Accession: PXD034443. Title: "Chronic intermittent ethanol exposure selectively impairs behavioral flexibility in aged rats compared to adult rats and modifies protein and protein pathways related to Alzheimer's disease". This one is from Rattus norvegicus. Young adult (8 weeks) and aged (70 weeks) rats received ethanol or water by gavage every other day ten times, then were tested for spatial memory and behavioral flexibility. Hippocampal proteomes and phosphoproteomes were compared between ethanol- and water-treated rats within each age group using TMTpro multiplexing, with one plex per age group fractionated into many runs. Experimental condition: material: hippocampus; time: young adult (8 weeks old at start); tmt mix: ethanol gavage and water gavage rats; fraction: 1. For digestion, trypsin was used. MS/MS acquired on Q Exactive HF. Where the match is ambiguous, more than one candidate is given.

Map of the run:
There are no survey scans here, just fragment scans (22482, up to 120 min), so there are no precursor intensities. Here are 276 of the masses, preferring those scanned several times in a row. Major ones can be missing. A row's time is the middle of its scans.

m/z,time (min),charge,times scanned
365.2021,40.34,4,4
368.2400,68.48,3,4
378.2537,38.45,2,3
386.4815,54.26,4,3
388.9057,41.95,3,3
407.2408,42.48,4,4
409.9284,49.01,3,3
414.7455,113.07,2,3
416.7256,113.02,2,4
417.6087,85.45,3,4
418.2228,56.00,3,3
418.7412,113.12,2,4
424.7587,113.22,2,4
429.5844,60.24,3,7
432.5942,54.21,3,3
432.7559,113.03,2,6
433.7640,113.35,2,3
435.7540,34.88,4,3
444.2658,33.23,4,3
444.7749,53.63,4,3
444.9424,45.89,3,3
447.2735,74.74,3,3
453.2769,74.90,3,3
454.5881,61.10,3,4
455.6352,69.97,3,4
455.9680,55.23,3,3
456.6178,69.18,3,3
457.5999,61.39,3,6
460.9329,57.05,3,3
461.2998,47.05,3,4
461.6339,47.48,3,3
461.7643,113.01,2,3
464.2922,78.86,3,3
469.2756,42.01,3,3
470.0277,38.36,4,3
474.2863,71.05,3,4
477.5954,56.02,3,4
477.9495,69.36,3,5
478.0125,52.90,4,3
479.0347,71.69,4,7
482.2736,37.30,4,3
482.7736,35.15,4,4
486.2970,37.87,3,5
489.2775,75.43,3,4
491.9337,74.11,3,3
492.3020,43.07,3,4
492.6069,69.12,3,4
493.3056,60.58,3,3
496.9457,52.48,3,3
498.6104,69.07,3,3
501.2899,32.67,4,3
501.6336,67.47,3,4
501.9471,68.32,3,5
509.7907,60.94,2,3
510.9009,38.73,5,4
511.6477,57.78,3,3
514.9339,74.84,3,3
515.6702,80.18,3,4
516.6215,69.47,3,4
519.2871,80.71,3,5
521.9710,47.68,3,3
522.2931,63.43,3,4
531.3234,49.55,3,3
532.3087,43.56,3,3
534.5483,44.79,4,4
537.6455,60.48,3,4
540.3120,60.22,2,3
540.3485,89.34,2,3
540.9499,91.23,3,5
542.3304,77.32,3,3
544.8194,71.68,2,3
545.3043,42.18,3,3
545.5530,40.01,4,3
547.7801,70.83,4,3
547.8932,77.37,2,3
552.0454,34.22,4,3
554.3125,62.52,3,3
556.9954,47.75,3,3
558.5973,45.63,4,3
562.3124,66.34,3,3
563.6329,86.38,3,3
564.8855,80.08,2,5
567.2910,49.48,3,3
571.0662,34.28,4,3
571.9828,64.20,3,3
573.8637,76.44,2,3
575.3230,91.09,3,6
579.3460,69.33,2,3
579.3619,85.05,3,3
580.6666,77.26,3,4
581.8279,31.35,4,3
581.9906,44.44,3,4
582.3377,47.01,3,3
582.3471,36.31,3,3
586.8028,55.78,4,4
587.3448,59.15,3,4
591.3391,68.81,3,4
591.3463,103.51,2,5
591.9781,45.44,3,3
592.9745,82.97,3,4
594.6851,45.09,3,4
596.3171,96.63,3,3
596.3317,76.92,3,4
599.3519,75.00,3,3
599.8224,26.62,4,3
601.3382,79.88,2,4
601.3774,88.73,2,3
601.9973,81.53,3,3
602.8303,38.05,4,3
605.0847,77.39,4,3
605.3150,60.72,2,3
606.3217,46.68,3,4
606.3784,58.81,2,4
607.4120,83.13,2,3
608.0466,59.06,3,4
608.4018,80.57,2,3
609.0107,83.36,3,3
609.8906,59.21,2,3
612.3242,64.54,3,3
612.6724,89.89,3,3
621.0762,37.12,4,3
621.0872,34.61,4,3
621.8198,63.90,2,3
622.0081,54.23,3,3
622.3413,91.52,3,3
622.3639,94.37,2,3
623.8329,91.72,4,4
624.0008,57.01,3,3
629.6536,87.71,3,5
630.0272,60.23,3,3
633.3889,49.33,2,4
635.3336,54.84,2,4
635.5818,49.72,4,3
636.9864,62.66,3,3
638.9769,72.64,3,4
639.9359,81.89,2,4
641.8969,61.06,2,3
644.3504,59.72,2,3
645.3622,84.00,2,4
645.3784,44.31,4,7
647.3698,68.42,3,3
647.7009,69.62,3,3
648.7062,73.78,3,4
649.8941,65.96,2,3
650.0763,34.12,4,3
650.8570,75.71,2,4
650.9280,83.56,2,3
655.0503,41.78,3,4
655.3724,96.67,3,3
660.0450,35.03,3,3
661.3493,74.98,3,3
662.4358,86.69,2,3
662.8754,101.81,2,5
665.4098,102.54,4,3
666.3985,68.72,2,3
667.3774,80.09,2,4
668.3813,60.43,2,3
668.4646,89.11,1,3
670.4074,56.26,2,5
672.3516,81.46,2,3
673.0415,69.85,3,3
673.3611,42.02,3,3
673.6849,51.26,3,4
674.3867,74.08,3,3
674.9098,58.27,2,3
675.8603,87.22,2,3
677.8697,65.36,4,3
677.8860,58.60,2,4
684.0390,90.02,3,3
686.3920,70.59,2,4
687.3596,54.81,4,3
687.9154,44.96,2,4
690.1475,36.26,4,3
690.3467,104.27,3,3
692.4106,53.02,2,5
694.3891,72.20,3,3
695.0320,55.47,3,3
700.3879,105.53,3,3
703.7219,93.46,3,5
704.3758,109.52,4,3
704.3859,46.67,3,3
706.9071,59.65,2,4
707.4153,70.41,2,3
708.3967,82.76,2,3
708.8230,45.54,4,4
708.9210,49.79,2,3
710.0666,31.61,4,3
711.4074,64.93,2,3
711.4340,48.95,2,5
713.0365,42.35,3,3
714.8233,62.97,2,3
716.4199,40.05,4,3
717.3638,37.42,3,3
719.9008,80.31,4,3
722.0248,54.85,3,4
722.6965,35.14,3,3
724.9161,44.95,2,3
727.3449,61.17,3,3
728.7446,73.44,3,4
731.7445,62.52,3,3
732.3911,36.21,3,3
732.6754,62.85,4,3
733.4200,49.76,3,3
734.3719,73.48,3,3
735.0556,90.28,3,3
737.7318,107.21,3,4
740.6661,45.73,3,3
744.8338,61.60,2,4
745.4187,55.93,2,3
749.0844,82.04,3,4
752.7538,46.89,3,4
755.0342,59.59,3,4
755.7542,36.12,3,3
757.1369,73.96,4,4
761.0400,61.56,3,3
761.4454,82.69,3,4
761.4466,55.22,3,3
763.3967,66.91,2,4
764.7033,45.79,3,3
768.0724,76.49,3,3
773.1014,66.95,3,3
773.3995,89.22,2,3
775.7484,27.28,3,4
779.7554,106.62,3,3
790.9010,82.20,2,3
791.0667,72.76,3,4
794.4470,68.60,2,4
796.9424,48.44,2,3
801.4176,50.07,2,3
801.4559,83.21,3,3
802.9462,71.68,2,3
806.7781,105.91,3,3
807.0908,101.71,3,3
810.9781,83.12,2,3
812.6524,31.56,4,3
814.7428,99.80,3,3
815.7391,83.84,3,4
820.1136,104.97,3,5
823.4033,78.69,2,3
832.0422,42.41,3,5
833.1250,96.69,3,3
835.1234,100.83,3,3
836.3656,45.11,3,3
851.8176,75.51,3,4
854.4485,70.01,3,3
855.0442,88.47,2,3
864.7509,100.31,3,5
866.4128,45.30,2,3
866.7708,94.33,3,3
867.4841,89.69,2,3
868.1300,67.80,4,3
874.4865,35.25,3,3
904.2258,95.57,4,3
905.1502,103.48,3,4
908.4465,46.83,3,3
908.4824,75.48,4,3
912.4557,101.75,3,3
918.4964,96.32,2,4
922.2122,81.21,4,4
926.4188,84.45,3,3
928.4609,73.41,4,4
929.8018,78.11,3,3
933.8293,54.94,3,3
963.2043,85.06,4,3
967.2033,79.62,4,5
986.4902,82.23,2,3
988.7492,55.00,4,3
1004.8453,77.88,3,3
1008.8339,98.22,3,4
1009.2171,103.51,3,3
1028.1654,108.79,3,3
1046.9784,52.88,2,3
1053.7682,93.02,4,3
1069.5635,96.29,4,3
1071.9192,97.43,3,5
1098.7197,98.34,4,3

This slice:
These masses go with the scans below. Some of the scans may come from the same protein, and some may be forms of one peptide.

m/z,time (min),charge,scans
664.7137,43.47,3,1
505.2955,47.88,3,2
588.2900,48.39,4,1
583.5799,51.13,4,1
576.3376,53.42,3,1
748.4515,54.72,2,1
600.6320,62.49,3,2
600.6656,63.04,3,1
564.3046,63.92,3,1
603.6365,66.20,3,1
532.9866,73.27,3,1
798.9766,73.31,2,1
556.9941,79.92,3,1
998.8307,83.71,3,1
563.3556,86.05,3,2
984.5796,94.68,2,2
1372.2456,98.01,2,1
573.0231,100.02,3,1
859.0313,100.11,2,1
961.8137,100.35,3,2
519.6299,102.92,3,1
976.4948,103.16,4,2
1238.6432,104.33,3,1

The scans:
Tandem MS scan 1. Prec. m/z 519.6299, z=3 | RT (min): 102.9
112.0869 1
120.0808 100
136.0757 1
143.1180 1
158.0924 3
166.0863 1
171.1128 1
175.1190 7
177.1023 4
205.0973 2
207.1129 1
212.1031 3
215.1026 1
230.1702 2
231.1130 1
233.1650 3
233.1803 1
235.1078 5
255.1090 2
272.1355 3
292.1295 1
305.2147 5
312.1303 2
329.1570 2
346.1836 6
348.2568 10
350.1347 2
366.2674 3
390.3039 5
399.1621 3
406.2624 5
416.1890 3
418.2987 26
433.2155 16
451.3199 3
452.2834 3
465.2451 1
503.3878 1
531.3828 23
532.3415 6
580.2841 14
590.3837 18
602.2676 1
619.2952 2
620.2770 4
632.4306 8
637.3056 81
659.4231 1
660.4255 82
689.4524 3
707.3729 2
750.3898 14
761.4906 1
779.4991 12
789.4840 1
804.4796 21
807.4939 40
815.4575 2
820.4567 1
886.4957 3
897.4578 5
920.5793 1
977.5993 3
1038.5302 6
Annotated peaks: immonium R-17 (112.0869), immonium F (120.0808), int(IG-28) (143.1180), y1-17 (158.0924), int(IG) (171.1128), y1 (175.1190), int(GF-28) (177.1023), int(GF) (205.0973), int(FS-28) (207.1129), int(FS) (235.1078), y2-17 (272.1355), int(GFS) (292.1295), tag ion (305.2147), y3-17 (329.1570), y3 (346.1836), a1 (390.3039), y4-17 (416.1890), b1 (418.2987), y4 (433.2155), a2 (503.3878), b2 (531.3828), y5 (580.2841), y6-18 (619.2952), y6-17 (620.2770), a3 (632.4306), y6 (637.3056), b3 (660.4255), y7 (750.3898), a4 (779.4991), b4-18 (789.4840), b4 (807.4939), y8 (897.4578), b5 (920.5793), b6 (977.5993)
Interpretation: (tmtpro)-LLEFIGFSGNR
Reliability: 0.99

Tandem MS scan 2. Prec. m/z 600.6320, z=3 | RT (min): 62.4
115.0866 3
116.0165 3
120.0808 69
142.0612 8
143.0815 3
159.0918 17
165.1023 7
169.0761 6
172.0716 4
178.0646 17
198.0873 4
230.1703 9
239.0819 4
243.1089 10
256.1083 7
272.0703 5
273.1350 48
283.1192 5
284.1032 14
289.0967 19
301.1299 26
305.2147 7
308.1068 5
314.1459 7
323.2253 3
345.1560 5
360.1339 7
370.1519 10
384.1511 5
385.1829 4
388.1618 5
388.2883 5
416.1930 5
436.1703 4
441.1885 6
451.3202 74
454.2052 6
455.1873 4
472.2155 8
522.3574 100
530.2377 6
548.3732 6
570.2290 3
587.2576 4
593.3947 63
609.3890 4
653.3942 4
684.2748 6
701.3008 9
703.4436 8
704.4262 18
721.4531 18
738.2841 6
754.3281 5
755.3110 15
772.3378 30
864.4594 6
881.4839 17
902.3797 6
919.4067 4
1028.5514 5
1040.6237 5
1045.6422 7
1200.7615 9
Annotated peaks: int(AA-28) (115.0866), immonium F (120.0808), int(AA) (143.0815), immonium W (159.0918), int(GN) (172.0716), int(AGN) (243.1089), a2 (273.1350), b2-18 (283.1192), b2-17 (284.1032), int(C(cam)Q) (289.0967), b2 (301.1299), tag ion (305.2147), int(FC(cam)) (308.1068), int(AAGN) (314.1459), int(WSA) (345.1560), int(C(cam)QA) (360.1339), b3-18 (370.1519), b3 (388.1618), int(WSAA) (416.1930), b4-18 (441.1885), y1 (451.3202), y2 (522.3574), b5 (530.2377), b6-17 (570.2290), b6 (587.2576), y3 (593.3947), b7-17 (684.2748), b7 (701.3008), y4-18 (703.4436), y4-17 (704.4262), y4 (721.4531), b8-18 (754.3281), b8-17 (755.3110), b8 (772.3378), y5-17 (864.4594), y5 (881.4839), b9-17 (902.3797), b9 (919.4067), y6 (1028.5514)
Interpretation: NWSAAGNAFC(cam)QAAK(tmtpro)
Reliability: 0.99

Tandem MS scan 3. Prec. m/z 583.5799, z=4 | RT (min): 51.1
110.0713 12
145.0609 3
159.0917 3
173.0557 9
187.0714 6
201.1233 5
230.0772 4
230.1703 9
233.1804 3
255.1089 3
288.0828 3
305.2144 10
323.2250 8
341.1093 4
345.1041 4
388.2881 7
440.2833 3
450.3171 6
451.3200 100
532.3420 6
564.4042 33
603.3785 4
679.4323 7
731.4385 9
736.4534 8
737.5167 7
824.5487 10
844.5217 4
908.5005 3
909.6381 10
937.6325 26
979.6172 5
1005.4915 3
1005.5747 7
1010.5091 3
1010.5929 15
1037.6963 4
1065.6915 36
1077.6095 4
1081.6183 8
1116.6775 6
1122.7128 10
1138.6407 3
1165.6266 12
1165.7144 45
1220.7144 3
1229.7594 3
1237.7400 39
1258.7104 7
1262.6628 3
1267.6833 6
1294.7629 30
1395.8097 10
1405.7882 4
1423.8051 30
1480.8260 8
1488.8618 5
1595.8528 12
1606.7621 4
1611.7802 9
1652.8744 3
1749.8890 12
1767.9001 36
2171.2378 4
Annotated peaks: int(GD-28) (145.0609), int(GD) (173.0557), int(GE) (187.0714), int(SI) (201.1233), int(GDG) (230.0772), int(DGD) (288.0828), tag ion (305.2144), int(GDGD) (345.1041), y1 (451.3200), y2 (564.4042), y3 (679.4323), y4 (736.4534), b1 (737.5167), b2 (824.5487), y6 (908.5005), a3 (909.6381), b3 (937.6325), a4 (1037.6963), b4 (1065.6915), b5 (1122.7128), b6-17 (1220.7144), b6 (1237.7400), b7 (1294.7629), a8 (1395.8097), b8-18 (1405.7882), b8 (1423.8051), b9 (1480.8260), b10 (1595.8528), b11 (1652.8744), b12-18 (1749.8890), b12 (1767.9001)
Interpretation: (tmtpro)-K(tmtpro)SIQGDGEGDGDLK(tmtpro)
Reliability: 0.99

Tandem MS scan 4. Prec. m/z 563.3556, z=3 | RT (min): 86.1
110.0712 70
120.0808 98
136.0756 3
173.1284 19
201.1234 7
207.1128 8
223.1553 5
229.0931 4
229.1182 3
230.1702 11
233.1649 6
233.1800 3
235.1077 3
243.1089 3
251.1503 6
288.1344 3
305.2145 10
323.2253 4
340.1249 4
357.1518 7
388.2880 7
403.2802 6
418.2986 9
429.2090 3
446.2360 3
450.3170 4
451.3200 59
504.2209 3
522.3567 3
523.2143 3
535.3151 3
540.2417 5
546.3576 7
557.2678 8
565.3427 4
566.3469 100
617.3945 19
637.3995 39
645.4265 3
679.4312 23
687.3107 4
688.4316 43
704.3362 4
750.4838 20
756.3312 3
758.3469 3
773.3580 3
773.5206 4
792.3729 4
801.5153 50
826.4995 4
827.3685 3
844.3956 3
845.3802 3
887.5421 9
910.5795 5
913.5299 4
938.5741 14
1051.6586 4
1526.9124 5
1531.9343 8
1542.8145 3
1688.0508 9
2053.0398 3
Annotated peaks: immonium H (110.0712), int(LH-28) (223.1553), int(LH) (251.1503), tag ion (305.2145), b1 (418.2986), y1 (451.3200), b2 (546.3576), b3 (617.3945), y2 (637.3995), b4 (688.4316), y3 (750.4838), a5 (773.5206), b5 (801.5153), y4 (887.5421), a6 (910.5795), b6 (938.5741), b7 (1051.6586), p (1688.0508)
Interpretation: (tmtpro)-IQAALHLWK(tmtpro)
Reliability: 0.99

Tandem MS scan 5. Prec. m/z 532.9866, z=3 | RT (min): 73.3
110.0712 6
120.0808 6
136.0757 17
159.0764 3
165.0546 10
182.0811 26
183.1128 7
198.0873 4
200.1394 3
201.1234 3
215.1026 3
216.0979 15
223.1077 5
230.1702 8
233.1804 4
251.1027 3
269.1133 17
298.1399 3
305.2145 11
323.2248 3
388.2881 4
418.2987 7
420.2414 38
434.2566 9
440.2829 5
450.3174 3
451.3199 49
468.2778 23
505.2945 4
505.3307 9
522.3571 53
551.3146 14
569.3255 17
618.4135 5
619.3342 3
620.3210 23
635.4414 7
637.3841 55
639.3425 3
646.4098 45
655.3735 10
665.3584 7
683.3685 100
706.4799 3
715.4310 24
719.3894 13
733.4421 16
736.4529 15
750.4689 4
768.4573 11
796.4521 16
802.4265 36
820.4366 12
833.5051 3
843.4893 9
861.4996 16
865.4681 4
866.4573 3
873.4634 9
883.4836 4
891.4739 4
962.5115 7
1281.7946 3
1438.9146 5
Annotated peaks: tag ion (305.2145), b1 (420.2414), y1 (451.3199), a2 (505.3307), y2 (522.3571), a3 (618.4135), y3 (637.3841), b3 (646.4098), b4-18 (715.4310), b4 (733.4421), y4 (736.4529), a5 (833.5051), b5-18 (843.4893), b5 (861.4996)
Interpretation: (tmtpro)-DIISQVDAK(tmtpro)
Reliability: 0.99

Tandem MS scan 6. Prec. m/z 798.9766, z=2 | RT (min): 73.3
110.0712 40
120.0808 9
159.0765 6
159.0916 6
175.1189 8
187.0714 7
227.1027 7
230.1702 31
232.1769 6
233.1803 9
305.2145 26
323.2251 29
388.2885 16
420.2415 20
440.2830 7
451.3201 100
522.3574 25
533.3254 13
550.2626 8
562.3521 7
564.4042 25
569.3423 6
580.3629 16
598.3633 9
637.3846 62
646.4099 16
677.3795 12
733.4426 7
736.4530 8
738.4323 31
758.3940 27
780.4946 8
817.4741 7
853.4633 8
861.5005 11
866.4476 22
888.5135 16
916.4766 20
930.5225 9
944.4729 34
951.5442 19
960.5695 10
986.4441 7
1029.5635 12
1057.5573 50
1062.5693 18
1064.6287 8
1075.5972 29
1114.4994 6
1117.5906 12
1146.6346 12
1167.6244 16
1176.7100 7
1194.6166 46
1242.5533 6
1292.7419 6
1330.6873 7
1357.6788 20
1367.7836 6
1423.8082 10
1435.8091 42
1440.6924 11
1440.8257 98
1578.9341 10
The same neutral mass as scan 5, at another charge and at about the same time. Shared peaks include that scan's b1, b3, b4, b5, y1, y2, y3 and y4.
Annotated peaks: tag ion (305.2145), b1 (420.2415), y1 (451.3201), y2 (522.3574), b2 (533.3254), y3 (637.3846), b3 (646.4099), b4 (733.4426), y4 (736.4530), b5 (861.5005), y6 (951.5442), b6 (960.5695), y7 (1064.6287), b7 (1075.5972), b8 (1146.6346)
Interpretation: (tmtpro)-DIISQVDAK(tmtpro)
Reliability: 0.99

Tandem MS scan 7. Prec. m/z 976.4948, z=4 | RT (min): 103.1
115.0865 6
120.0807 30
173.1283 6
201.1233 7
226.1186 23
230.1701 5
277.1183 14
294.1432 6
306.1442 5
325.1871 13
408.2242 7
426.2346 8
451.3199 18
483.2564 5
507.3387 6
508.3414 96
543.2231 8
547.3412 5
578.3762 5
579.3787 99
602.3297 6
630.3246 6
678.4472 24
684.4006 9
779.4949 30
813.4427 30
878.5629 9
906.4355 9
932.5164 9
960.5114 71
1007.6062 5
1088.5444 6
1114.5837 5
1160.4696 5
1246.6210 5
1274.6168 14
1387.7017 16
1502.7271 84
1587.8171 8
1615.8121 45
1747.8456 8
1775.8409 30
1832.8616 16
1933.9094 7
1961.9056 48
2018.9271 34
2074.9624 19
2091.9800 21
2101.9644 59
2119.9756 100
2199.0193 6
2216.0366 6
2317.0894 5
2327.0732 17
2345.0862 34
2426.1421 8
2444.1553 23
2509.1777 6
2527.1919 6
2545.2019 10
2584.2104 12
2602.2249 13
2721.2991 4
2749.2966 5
Annotated peaks: immonium F (120.0807), int(VT-28) (173.1283), int(VT) (201.1233), int(PQ) (226.1186), int(EF) (277.1183), int(TGF) (306.1442), int(PQV) (325.1871), int(TPQV) (426.2346), y1 (451.3199), int(PQVTG) (483.2564), y2 (508.3414), int(EHEF) (543.2231), b2 (547.3412), y3 (579.3787), int(PQVTGF) (630.3246), y4 (678.4472), b3 (684.4006), y5 (779.4949), b4 (813.4427), y6 (878.5629), a5 (932.5164), b5 (960.5114), y7 (1007.6062), b7 (1114.5837), a8 (1246.6210), b8 (1274.6168), b9 (1387.7017), b10 (1502.7271), a11 (1587.8171), b11 (1615.8121), a12 (1747.8456), b12 (1775.8409), b13 (1832.8616), a14 (1933.9094), b14 (1961.9056), b15 (2018.9271), a16 (2091.9800), b16-18 (2101.9644), b16 (2119.9756), b17-18 (2199.0193), a18 (2317.0894), b18-18 (2327.0732), b18 (2345.0862), b19-18 (2426.1421), b19 (2444.1553), b20-18 (2527.1919), b20 (2545.2019), b21-18 (2584.2104), b21 (2602.2249), a22 (2721.2991), b22 (2749.2966)
Interpretation: (tmtpro)-LEHEFPGC(cam)LDIC(cam)GEGTPQVTGFFEVTVAGK(tmtpro)
Reliability: 0.99

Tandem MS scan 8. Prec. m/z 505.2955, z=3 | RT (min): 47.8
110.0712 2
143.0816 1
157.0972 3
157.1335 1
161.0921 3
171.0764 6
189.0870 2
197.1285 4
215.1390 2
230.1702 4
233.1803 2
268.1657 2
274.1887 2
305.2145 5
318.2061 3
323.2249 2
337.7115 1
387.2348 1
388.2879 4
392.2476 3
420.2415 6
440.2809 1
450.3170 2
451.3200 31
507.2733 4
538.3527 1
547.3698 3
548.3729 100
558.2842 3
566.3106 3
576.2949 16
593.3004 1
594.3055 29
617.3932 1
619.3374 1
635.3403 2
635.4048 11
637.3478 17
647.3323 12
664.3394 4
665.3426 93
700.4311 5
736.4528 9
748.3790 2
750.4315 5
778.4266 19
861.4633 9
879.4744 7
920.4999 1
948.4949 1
Annotated peaks: int(TS-28) (161.0921), int(TS-18) (171.0764), int(TS) (189.0870), int(IT-18) (197.1285), int(IT) (215.1390), tag ion (305.2145), y3(2+) (318.2061), a1 (392.2476), b1 (420.2415), y1 (451.3200), b2 (507.2733), y2 (548.3729), a3 (566.3106), b3-18 (576.2949), b3 (594.3055), y3-18 (617.3932), y3 (635.4048), a4 (637.3478), b4-18 (647.3323), b4 (665.3426), y4 (736.4528), a5 (750.4315), b5 (778.4266), b6-18 (861.4633), b6 (879.4744), b7-18 (948.4949)
Interpretation: (tmtpro)-N(deam)SSAITSPK(tmtpro)
Reliability: 0.99

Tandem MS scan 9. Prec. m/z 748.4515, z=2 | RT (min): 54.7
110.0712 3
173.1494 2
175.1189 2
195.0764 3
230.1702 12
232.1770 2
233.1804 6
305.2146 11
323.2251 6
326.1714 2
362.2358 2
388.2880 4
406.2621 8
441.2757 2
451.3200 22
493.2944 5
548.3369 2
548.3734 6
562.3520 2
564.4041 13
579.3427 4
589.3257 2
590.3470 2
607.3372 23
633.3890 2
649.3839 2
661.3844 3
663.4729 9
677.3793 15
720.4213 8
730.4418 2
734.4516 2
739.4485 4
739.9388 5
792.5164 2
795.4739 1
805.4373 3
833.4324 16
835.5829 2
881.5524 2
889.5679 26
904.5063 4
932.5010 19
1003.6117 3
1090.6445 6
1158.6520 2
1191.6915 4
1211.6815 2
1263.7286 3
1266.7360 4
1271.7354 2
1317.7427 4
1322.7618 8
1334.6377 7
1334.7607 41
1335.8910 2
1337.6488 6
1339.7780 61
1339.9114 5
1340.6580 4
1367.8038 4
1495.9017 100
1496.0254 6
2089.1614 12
Annotated peaks: tag ion (305.2146), int(PEV) (326.1714), b1 (406.2621), y1 (451.3200), b2 (493.2944), y2 (564.4041), a3 (579.3427), b3-18 (589.3257), b3 (607.3372), y3 (663.4729), p-18(2+) (739.4485), p-17(2+) (739.9388), y4 (792.5164), a5 (805.4373), b5 (833.4324), y5 (889.5679), a6 (904.5063), b6 (932.5010), y6 (1003.6117), y7 (1090.6445), p (1495.9017)
Interpretation: (tmtpro)-TSNPEVLK(tmtpro)
Reliability: 0.99

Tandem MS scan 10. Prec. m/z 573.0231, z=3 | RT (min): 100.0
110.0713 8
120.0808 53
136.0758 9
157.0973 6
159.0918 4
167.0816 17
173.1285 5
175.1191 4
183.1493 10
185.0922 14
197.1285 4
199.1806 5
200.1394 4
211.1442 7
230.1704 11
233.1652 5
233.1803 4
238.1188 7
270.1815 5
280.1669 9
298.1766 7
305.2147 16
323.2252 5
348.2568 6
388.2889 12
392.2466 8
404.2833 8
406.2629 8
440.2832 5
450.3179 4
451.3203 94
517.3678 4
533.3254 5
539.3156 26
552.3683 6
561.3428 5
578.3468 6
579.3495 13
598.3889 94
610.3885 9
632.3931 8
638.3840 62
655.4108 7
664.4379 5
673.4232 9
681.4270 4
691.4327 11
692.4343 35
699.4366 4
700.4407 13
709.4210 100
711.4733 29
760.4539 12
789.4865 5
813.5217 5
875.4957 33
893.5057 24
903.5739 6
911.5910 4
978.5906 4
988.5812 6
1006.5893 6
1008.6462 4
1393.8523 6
Annotated peaks: immonium F (120.0808), int(PS-28) (157.0973), int(PS-18) (167.0816), int(PS) (185.0922), int(PSI-18) (280.1669), int(PSI) (298.1766), tag ion (305.2147), b1 (392.2466), y1 (451.3203), b2 (539.3156), y2 (598.3889), a3 (610.3885), b3 (638.3840), a4 (681.4270), b4 (709.4210), y3 (711.4733), b6-18 (875.4957), b6 (893.5057), y5 (911.5910), a7 (978.5906), b7-18 (988.5812), b7 (1006.5893), y6 (1008.6462)
Interpretation: (tmtpro)-SFVAPSILFK(tmtpro)
Reliability: 0.99

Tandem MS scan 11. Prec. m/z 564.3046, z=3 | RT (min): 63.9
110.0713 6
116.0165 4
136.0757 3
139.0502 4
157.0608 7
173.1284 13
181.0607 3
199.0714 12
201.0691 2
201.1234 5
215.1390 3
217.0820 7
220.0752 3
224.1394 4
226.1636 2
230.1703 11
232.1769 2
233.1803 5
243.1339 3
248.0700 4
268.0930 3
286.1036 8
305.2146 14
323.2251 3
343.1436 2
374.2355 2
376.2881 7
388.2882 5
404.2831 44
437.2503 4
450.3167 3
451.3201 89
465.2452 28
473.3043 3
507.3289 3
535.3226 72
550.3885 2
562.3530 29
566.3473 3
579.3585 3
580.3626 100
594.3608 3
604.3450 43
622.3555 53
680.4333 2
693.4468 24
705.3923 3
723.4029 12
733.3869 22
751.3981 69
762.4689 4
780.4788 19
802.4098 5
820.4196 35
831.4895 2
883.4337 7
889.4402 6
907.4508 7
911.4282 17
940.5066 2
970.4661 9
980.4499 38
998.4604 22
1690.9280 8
Annotated peaks: int(SL-28) (173.1284), int(SE-18) (199.0714), int(SL) (201.1234), int(LE-28) (215.1390), int(SE) (217.0820), int(C(cam)S-28) (220.0752), y1(2+) (226.1636), int(LE) (243.1339), int(C(cam)S) (248.0700), tag ion (305.2146), a1 (376.2881), b1 (404.2831), y1 (451.3201), a2 (507.3289), b2 (535.3226), y2-18 (562.3530), y2 (580.3626), a3 (594.3608), b3-18 (604.3450), b3 (622.3555), y3 (693.4468), a4 (723.4029), b4-18 (733.3869), b4 (751.3981), y4-18 (762.4689), y4 (780.4788), a5 (883.4337), b5 (911.4282), y5 (940.5066), a6 (970.4661), b6-18 (980.4499), b6 (998.4604)
Interpretation: (tmtpro)-VMSEC(cam)SLEK(tmtpro)
Reliability: 0.99

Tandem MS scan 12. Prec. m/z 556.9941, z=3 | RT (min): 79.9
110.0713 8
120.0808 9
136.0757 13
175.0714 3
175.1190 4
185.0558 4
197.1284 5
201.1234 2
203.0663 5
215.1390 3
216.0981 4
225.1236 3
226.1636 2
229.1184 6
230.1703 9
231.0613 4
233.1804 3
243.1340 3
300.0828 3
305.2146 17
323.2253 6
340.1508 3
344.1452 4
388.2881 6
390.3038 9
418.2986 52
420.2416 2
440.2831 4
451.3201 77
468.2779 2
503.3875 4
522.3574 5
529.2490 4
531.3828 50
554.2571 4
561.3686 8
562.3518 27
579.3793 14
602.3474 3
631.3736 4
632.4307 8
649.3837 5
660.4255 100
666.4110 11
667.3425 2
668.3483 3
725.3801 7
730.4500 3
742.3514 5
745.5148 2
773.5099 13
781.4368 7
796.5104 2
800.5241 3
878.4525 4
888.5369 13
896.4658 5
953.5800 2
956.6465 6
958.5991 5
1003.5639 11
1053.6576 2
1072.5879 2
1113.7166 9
Annotated peaks: int(DS-28) (175.0714), int(DS-18) (185.0558), int(LD-28) (201.1234), int(DS) (203.0663), int(IE-28) (215.1390), int(SQ) (216.0981), int(IE-18) (225.1236), y1(2+) (226.1636), int(LD) (229.1184), int(DD) (231.0613), int(IE) (243.1340), tag ion (305.2146), int(LDD) (344.1452), a1 (390.3038), b1 (418.2986), y1 (451.3201), a2 (503.3875), b2 (531.3828), y2-18 (561.3686), y2-17 (562.3518), y2 (579.3793), a3 (632.4307), y3-17 (649.3837), b3 (660.4255), y3 (666.4110), a4 (745.5148), b4 (773.5099), y4 (781.4368), y5-18 (878.4525), b5 (888.5369), y5 (896.4658), b6 (1003.5639), b7-18 (1072.5879)
Interpretation: (tmtpro)-LIELDDSQK(tmtpro)
Reliability: 0.99

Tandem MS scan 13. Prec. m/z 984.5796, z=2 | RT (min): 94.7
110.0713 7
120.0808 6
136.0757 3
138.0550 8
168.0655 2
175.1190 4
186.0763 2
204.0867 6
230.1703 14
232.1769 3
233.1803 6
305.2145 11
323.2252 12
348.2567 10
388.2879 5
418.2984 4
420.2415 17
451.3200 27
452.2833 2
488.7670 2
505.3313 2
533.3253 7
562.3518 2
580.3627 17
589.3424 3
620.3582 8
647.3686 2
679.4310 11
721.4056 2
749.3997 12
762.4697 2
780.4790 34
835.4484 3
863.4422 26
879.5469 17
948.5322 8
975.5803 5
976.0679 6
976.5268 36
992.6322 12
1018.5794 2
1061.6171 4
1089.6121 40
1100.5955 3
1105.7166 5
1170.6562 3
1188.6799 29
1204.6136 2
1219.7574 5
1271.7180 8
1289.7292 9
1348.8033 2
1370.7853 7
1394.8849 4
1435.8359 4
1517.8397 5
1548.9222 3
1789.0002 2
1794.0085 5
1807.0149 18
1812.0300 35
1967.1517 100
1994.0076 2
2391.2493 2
Annotated peaks: tag ion (305.2145), b1 (420.2415), y1 (451.3200), a2 (505.3313), b2 (533.3253), y2-18 (562.3518), y2 (580.3627), b3 (620.3582), y3 (679.4310), a4 (721.4056), b4 (749.3997), y4-18 (762.4697), y4 (780.4790), a5 (835.4484), b5 (863.4422), y5 (879.5469), a6 (948.5322), p-18(2+) (975.5803), p-17(2+) (976.0679), b6 (976.5268), y6 (992.6322), a7 (1061.6171), b7 (1089.6121), y7 (1105.7166), b8 (1188.6799), y8 (1219.7574), b9-18 (1271.7180), b9 (1289.7292), y9 (1348.8033), b10-18 (1370.7853), y10 (1435.8359), b11 (1517.8397), y11 (1548.9222)
Interpretation: (tmtpro)-DLSENLLVTVEK(tmtpro)
Reliability: 0.99

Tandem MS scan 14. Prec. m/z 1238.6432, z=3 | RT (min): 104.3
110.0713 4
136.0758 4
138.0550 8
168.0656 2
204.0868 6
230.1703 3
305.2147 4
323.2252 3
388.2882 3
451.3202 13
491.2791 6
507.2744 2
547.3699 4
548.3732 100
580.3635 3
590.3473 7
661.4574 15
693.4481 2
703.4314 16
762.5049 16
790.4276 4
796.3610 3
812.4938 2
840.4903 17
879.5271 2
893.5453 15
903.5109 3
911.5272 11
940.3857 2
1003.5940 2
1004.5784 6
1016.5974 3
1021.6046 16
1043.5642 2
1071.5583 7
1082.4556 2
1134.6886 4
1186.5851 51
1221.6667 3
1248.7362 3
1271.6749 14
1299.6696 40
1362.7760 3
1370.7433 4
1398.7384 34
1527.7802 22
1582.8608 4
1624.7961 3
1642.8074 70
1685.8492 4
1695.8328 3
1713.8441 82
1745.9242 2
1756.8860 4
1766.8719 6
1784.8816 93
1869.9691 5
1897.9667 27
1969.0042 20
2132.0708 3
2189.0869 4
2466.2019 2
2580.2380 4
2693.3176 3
Annotated peaks: immonium H (110.0713), immonium Y (136.0758), tag ion (305.2147), y1 (451.3202), b2 (491.2791), y2 (548.3732), b3 (590.3473), y3 (661.4574), b4 (703.4314), y4 (762.5049), a5 (812.4938), b5 (840.4903), y5 (893.5453), b6 (911.5272), y6-18 (1003.5940), y6-17 (1004.5784), y6 (1021.6046), a7 (1043.5642), b7 (1071.5583), y7 (1134.6886), b8 (1186.5851), y8 (1248.7362), a9 (1271.6749), b9 (1299.6696), y9 (1362.7760), a10 (1370.7433), b10 (1398.7384), b11 (1527.7802), y11 (1582.8608), b12-18 (1624.7961), b12 (1642.8074), a13 (1685.8492), b13-18 (1695.8328), b13 (1713.8441), y12 (1745.9242), a14 (1756.8860), b14-18 (1766.8719), b14 (1784.8816), a15 (1869.9691), b15 (1897.9667), b16 (1969.0042), b17 (2132.0708), b18 (2189.0869), b20 (2466.2019), b21 (2580.2380), b22 (2693.3176)
Interpretation: (tmtpro)-ADVIHAC(cam)DIVEDAAIAYGYNNIQMTLPK(tmtpro)
Reliability: 0.99

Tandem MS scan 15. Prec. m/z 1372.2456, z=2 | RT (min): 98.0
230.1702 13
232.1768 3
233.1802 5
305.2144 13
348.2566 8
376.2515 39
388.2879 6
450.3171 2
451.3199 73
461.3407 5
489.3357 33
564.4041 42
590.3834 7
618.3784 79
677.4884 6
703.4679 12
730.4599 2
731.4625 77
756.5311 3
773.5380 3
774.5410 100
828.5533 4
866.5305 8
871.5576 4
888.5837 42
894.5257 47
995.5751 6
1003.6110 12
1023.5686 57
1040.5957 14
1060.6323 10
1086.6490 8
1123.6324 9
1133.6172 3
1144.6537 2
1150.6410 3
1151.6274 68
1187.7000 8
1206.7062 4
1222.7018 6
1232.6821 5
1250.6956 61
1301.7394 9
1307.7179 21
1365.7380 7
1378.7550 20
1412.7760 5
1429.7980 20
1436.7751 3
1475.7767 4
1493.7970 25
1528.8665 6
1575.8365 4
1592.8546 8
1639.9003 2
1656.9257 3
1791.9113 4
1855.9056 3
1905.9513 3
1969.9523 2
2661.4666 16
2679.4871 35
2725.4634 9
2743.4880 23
Annotated peaks: tag ion (305.2144), a1 (348.2566), b1 (376.2515), y1 (451.3199), a2 (461.3407), b2 (489.3357), y2 (564.4041), a3 (590.3834), b3 (618.3784), y3 (677.4884), a4 (703.4679), b4 (731.4625), y4-18 (756.5311), y4 (774.5410), a5 (866.5305), y5-17 (871.5576), y5 (888.5837), b5 (894.5257), a6 (995.5751), y6 (1003.6110), b6 (1023.5686), y7-64 (1086.6490), a7 (1123.6324), b7-18 (1133.6172), y7 (1150.6410), b7 (1151.6274), y8-64 (1187.7000), a8 (1222.7018), b8-18 (1232.6821), b8 (1250.6956), y9-64 (1301.7394), b9 (1307.7179), y9 (1365.7380), b10 (1378.7550), y11-64 (1429.7980), y10 (1436.7751), b11-17 (1475.7767), y11 (1493.7970), y12-64 (1528.8665), b12-18 (1575.8365), y12 (1592.8546), y13-64 (1656.9257), b14-64 (1791.9113), b14 (1855.9056), b15-64 (1905.9513), b15 (1969.9523), p (2743.4880)
Interpretation: (tmtpro)-AIEIYEQVGANTM(ox)DNPLLK(tmtpro)
Reliability: 0.99

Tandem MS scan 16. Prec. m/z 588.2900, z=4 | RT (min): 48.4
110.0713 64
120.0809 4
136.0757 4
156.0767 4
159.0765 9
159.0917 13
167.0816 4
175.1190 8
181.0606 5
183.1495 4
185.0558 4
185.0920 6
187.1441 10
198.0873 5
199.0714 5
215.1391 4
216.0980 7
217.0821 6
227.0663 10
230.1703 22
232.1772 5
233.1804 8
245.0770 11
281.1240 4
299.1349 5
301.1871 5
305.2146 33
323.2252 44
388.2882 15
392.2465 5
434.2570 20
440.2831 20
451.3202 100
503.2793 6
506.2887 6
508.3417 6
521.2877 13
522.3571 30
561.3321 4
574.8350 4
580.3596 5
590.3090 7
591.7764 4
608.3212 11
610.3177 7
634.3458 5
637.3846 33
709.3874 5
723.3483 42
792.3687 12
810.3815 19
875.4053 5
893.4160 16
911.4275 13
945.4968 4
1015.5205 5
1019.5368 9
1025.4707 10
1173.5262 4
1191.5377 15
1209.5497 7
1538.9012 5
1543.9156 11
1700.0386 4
Annotated peaks: int(TI-28) (187.1441), int(TN-18) (198.0873), int(TI) (215.1391), int(TN) (216.0980), int(ED-28) (217.0821), int(ED-18) (227.0663), int(ED) (245.0770), tag ion (305.2146), b1 (434.2570), y1 (451.3202), b2-18 (503.2793), b2 (521.2877), y2 (522.3571), b3-18 (590.3090), b3 (608.3212), y3 (637.3846), b4 (723.3483), b5-18 (792.3687), b5 (810.3815), b6-18 (893.4160), b6 (911.4275), b7 (1025.4707), b9-18 (1209.5497)
Interpretation: (tmtpro)-ESSDSTNTTIEDEDAK(tmtpro)
Reliability: 0.99

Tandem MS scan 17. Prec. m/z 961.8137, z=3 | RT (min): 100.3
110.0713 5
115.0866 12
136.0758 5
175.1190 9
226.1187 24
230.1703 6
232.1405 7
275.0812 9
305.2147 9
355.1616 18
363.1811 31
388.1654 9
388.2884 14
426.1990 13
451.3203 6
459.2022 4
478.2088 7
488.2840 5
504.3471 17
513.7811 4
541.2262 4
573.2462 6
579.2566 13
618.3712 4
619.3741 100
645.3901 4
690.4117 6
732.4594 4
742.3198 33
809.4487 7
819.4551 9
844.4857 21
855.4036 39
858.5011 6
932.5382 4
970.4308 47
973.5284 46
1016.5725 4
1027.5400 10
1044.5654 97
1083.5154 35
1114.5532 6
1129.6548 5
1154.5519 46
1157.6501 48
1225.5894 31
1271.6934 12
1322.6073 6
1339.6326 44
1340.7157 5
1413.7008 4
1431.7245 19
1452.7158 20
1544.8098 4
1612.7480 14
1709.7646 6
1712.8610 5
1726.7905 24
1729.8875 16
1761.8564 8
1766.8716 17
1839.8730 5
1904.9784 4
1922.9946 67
Annotated peaks: immonium Y (136.0758), y1 (175.1190), int(PQ) (226.1187), y2 (232.1405), int(NC(cam)) (275.0812), tag ion (305.2147), int(PQE) (355.1616), y3 (363.1811), int(INC(cam)) (388.1654), int(PQEA) (426.1990), int(AINC(cam)) (459.2022), y4 (478.2088), b2 (504.3471), b7-18(2+) (513.7811), y5 (579.2566), b3 (619.3741), y6 (742.3198), b5 (844.4857), y7 (855.4036), y8 (970.4308), b6 (973.5284), a7 (1016.5725), b7-17 (1027.5400), b7 (1044.5654), y9 (1083.5154), a8 (1129.6548), y10 (1154.5519), b8 (1157.6501), y11 (1225.5894), b9 (1271.6934), y12-17 (1322.6073), y12 (1339.6326), b10-18 (1413.7008), b10 (1431.7245), y13 (1452.7158), b11 (1544.8098), y14 (1612.7480), y15-17 (1709.7646), b13-17 (1712.8610), y15 (1726.7905), b13 (1729.8875), y16 (1839.8730)
Interpretation: K(tmtpro)ADPQEAINC(cam)LNAAIDIYTDMGR
Reliability: 0.99

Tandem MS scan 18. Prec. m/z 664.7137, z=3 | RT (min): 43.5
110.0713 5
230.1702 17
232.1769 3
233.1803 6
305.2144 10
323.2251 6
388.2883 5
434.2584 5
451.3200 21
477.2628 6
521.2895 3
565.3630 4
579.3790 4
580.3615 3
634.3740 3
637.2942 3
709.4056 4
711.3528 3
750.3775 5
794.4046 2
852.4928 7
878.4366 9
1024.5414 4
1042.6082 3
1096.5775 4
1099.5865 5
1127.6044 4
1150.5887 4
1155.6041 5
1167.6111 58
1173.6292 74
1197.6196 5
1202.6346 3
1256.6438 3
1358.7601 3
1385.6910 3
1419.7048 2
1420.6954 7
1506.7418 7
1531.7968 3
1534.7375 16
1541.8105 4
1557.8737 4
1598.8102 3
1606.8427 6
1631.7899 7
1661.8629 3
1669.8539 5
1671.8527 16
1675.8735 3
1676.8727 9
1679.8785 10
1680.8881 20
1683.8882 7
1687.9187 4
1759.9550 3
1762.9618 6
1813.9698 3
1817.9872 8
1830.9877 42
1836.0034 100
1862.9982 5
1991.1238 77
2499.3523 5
Annotated peaks: tag ion (305.2144), b1 (434.2584), y1 (451.3200), b2 (521.2895), y2 (580.3615), b3 (634.3740), y3 (709.4056), b4 (794.4046), y6 (1358.7601), b8 (1541.8105)
Interpretation: (tmtpro)-ESLC(cam)GK(tmtpro)EEK(tmtpro)
Reliability: 0.90

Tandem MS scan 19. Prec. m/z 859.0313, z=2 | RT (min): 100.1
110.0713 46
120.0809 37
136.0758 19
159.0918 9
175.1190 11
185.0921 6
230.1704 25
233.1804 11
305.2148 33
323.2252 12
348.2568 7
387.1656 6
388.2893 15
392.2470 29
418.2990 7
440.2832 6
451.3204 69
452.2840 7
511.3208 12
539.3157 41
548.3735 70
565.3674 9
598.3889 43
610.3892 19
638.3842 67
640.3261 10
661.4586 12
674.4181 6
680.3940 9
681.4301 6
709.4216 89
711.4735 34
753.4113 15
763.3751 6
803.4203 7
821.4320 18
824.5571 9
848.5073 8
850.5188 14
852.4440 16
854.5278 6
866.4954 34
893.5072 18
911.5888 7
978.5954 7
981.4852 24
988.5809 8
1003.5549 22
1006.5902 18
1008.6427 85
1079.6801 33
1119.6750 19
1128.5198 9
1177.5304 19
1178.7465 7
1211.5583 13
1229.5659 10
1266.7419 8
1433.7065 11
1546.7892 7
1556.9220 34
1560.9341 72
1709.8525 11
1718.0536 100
Same neutral mass as scan 10, at another charge and at about the same time. The peaks in common include scan 10's b4, b6, b7, y1, y2, y3, y5 and y6.
Annotated peaks: immonium F (120.0809), int(PS) (185.0921), tag ion (305.2148), b1 (392.2470), y1 (451.3204), a2 (511.3208), b2 (539.3157), y2 (598.3889), a3 (610.3892), b3 (638.3842), a4 (681.4301), b4 (709.4216), y3 (711.4735), y4 (824.5571), p-17(2+) (850.5188), b6 (893.5072), y5 (911.5888), a7 (978.5954), b7-18 (988.5809), b7 (1006.5902), y6 (1008.6427), y7 (1079.6801), b8 (1119.6750), y8 (1178.7465), b9 (1266.7419)
Interpretation: (tmtpro)-SFVAPSILFK(tmtpro)
Reliability: 0.99

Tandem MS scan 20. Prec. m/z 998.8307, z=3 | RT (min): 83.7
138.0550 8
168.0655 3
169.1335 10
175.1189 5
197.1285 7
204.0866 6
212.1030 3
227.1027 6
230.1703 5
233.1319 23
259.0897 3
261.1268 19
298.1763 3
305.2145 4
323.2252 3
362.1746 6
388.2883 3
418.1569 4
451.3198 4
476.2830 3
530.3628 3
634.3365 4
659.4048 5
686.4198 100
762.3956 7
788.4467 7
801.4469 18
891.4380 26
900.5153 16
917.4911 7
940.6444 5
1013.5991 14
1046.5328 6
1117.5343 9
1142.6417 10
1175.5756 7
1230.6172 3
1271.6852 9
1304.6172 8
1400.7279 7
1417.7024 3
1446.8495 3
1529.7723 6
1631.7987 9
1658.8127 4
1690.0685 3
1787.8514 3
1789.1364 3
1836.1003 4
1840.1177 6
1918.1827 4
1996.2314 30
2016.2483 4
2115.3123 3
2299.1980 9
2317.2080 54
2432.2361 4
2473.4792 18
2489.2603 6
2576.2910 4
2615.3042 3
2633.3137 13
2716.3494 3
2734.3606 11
Annotated peaks: y1 (175.1189), b2-64 (197.1285), a2 (233.1319), b2 (261.1268), b3-64 (298.1763), tag ion (305.2145), b3 (362.1746), y4 (476.2830), int(PK(tmtpro)) (530.3628), int(PK(tmtpro)E) (659.4048), y6 (686.4198), int(PK(tmtpro)EE) (788.4467), y7 (801.4469), y8 (900.5153), int(PK(tmtpro)EEE) (917.4911), y9 (1013.5991), int(PK(tmtpro)EEEE) (1046.5328), y10 (1142.6417), y11 (1271.6852), y12 (1400.7279), y13 (1529.7723), y14 (1658.8127), y15 (1787.8514), y17-18 (2299.1980), y17 (2317.2080), y18 (2432.2361), y19 (2489.2603), y20 (2576.2910), y21-18 (2615.3042), y21 (2633.3137), y22-18 (2716.3494), y22 (2734.3606)
Interpretation: M(ox)LTGSGDPK(tmtpro)EEEEEELVDPLTTVR
Reliability: 0.99

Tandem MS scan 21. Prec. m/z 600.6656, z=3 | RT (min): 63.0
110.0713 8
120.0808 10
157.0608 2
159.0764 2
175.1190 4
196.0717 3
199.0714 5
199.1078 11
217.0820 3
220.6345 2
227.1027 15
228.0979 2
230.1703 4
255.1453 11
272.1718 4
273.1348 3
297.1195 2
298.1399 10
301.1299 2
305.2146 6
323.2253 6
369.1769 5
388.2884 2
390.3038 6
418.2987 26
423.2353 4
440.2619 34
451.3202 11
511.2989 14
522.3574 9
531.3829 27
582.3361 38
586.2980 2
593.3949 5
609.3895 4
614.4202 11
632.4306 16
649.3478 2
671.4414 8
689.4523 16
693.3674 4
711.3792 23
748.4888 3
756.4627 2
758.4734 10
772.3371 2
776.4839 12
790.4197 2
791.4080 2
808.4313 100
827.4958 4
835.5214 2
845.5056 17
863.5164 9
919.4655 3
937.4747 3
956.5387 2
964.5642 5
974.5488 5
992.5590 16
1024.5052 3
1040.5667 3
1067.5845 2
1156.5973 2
Annotated peaks: int(TG) (159.0764), y1 (175.1190), int(SE-18) (199.0714), int(EP-28) (199.1078), int(SE) (217.0820), y4(2+) (220.6345), int(EP) (227.1027), y2-17 (255.1453), y2 (272.1718), int(PEA) (298.1399), tag ion (305.2146), int(PEAA) (369.1769), a1 (390.3038), b1 (418.2987), y4-17 (423.2353), y4 (440.2619), y5 (511.2989), b2 (531.3829), y6 (582.3361), b3-18 (614.4202), b3 (632.4306), b4-18 (671.4414), b4 (689.4523), y7-18 (693.3674), y7 (711.3792), a5 (748.4888), b5-18 (758.4734), b5 (776.4839), y8-18 (790.4197), y8-17 (791.4080), y8 (808.4313), a6 (835.5214), b6-18 (845.5056), b6 (863.5164), y9-18 (919.4655), y9 (937.4747), a7 (964.5642), b7-18 (974.5488), b7 (992.5590), y10 (1024.5052)
Interpretation: (tmtpro)-ILTGSSEPEAAPAPR
Reliability: 0.99

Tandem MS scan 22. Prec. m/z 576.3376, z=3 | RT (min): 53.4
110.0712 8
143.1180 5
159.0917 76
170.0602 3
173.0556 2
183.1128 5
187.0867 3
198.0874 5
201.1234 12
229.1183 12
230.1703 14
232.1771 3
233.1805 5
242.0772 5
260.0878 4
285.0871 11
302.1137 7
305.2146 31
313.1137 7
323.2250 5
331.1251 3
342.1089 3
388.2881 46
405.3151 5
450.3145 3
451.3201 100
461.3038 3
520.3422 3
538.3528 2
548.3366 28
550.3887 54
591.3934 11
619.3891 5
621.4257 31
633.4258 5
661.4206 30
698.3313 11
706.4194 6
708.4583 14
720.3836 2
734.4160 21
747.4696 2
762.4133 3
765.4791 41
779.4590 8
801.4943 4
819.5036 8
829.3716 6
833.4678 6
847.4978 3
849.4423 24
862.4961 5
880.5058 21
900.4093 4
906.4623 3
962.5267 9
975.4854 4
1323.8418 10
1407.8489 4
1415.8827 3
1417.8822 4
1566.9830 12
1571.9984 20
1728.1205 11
Annotated peaks: immonium W (159.0917), int(DG) (173.0556), a2 (201.1234), b2 (229.1183), int(DGS-18) (242.0772), int(DGS) (260.0878), int(WD) (302.1137), tag ion (305.2146), int(DGSA) (331.1251), y1 (451.3201), int(DK(tmtpro)-28) (520.3422), int(DK(tmtpro)) (548.3366), y2 (550.3887), int(K(tmtpro)W-28) (591.3934), int(K(tmtpro)W) (619.3891), y3 (621.4257), a3 (633.4258), b3 (661.4206), y4 (708.4583), int(DK(tmtpro)W) (734.4160), y5-18 (747.4696), y5 (765.4791), a4 (819.5036), b4 (847.4978), int(DK(tmtpro)WD) (849.4423), y6-18 (862.4961), y6 (880.5058), b5 (962.5267)
Interpretation: IDK(tmtpro)WDGSAVK(tmtpro)
Reliability: 0.99

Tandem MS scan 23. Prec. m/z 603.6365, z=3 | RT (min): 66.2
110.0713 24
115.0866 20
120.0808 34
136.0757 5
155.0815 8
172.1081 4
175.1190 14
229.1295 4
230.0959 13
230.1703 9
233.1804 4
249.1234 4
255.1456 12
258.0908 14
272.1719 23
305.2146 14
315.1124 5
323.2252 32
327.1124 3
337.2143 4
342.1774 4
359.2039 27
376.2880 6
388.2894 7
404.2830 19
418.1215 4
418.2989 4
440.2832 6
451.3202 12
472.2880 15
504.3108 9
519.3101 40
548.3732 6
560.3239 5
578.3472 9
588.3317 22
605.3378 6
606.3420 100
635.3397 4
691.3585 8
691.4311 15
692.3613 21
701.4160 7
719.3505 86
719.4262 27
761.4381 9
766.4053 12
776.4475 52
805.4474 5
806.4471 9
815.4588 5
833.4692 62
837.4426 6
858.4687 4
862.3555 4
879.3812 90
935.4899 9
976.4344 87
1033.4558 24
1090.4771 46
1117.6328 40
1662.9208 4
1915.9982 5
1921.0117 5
Annotated peaks: int(GP) (155.0815), y1 (175.1190), int(PC(cam)-28) (230.0959), y2-17 (255.1456), int(PC(cam)) (258.0908), y2 (272.1719), tag ion (305.2146), int(GPC(cam)) (315.1124), y3-17 (342.1774), y3 (359.2039), a1 (376.2880), b1 (404.2830), int(PC(cam)C(cam)) (418.1215), y4 (472.2880), b2 (519.3101), a3 (578.3472), b3-18 (588.3317), b3 (606.3420), a4 (691.4311), b4-18 (701.4160), y6 (719.3505), b4 (719.4262), b5 (776.4475), b6-18 (815.4588), b6 (833.4692), y7-17 (862.3555), y7 (879.3812), y8 (976.4344), y9 (1033.4558), y10 (1090.4771)
Interpretation: (tmtpro)-VDSLGGPC(cam)C(cam)SLSPR
Reliability: 0.99

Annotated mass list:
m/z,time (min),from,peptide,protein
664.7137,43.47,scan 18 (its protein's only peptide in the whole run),(tmtpro)-ESLC(cam)GK(tmtpro)EEK(tmtpro),Kcna4 (rests on one peptide)
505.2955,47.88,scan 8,(tmtpro)-N(deam)SSAITSPK(tmtpro),Camk2b
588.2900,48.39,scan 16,(tmtpro)-ESSDSTNTTIEDEDAK(tmtpro),Camk2b
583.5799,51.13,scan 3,(tmtpro)-K(tmtpro)SIQGDGEGDGDLK(tmtpro),Napb
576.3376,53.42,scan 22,IDK(tmtpro)WDGSAVK(tmtpro),Spcs2
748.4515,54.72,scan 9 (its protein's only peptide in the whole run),(tmtpro)-TSNPEVLK(tmtpro),Fam13c (rests on one peptide)
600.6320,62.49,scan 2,NWSAAGNAFC(cam)QAAK(tmtpro),Napb
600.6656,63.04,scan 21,(tmtpro)-ILTGSSEPEAAPAPR,Pcsk1n
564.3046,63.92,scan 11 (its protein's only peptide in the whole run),(tmtpro)-VMSEC(cam)SLEK(tmtpro),Cacna1b (rests on one peptide)
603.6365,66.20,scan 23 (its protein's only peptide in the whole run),(tmtpro)-VDSLGGPC(cam)C(cam)SLSPR,Plch2 (rests on one peptide)
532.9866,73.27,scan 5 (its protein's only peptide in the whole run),(tmtpro)-DIISQVDAK(tmtpro),Arhgef18 (rests on one peptide)
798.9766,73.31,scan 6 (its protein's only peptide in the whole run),(tmtpro)-DIISQVDAK(tmtpro),Arhgef18 (rests on one peptide)
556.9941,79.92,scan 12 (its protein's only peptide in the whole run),(tmtpro)-LIELDDSQK(tmtpro),Dennd4c (rests on one peptide)
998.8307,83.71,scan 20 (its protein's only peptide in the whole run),M(ox)LTGSGDPK(tmtpro)EEEEEELVDPLTTVR,Uqcrh (rests on one peptide)
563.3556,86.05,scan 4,(tmtpro)-IQAALHLWK(tmtpro),Ttc39b
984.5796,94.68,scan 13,(tmtpro)-DLSENLLVTVEK(tmtpro),Ttc39b
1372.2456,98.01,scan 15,(tmtpro)-AIEIYEQVGANTM(ox)DNPLLK(tmtpro),Napb
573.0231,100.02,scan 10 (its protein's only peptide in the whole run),(tmtpro)-SFVAPSILFK(tmtpro),Rps6ka5 (rests on one peptide)
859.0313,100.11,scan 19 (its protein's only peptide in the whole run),(tmtpro)-SFVAPSILFK(tmtpro),Rps6ka5 (rests on one peptide)
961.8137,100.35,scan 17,K(tmtpro)ADPQEAINC(cam)LNAAIDIYTDMGR,Napb
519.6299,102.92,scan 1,(tmtpro)-LLEFIGFSGNR,Ttc39b
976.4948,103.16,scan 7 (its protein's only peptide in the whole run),(tmtpro)-LEHEFPGC(cam)LDIC(cam)GEGTPQVTGFFEVTVAGK(tmtpro),Selenow (rests on one peptide)
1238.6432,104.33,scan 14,(tmtpro)-ADVIHAC(cam)DIVEDAAIAYGYNNIQMTLPK(tmtpro),Farsb

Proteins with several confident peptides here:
- Scans 1, 4 and 13: 3 peptides of Tetratricopeptide repeat protein 39B (Ttc39b, D3ZC96). These scans cover residues 257-267, 490-501 and 604-612 of its 617 residues.
- Scans 2, 3, 15 and 17: 4 peptides of Beta-soluble NSF attachment protein (Napb, P85969). These scans cover residues 57-70, 94-116, 180-198 and 284-297 of its 297 residues.
- Scans 8 and 16: 2 peptides of Calcium/calmodulin-dependent protein kinase type II subunit beta (Camk2b, P08413). These scans cover residues 361-369 and 393-408 of its 542 residues.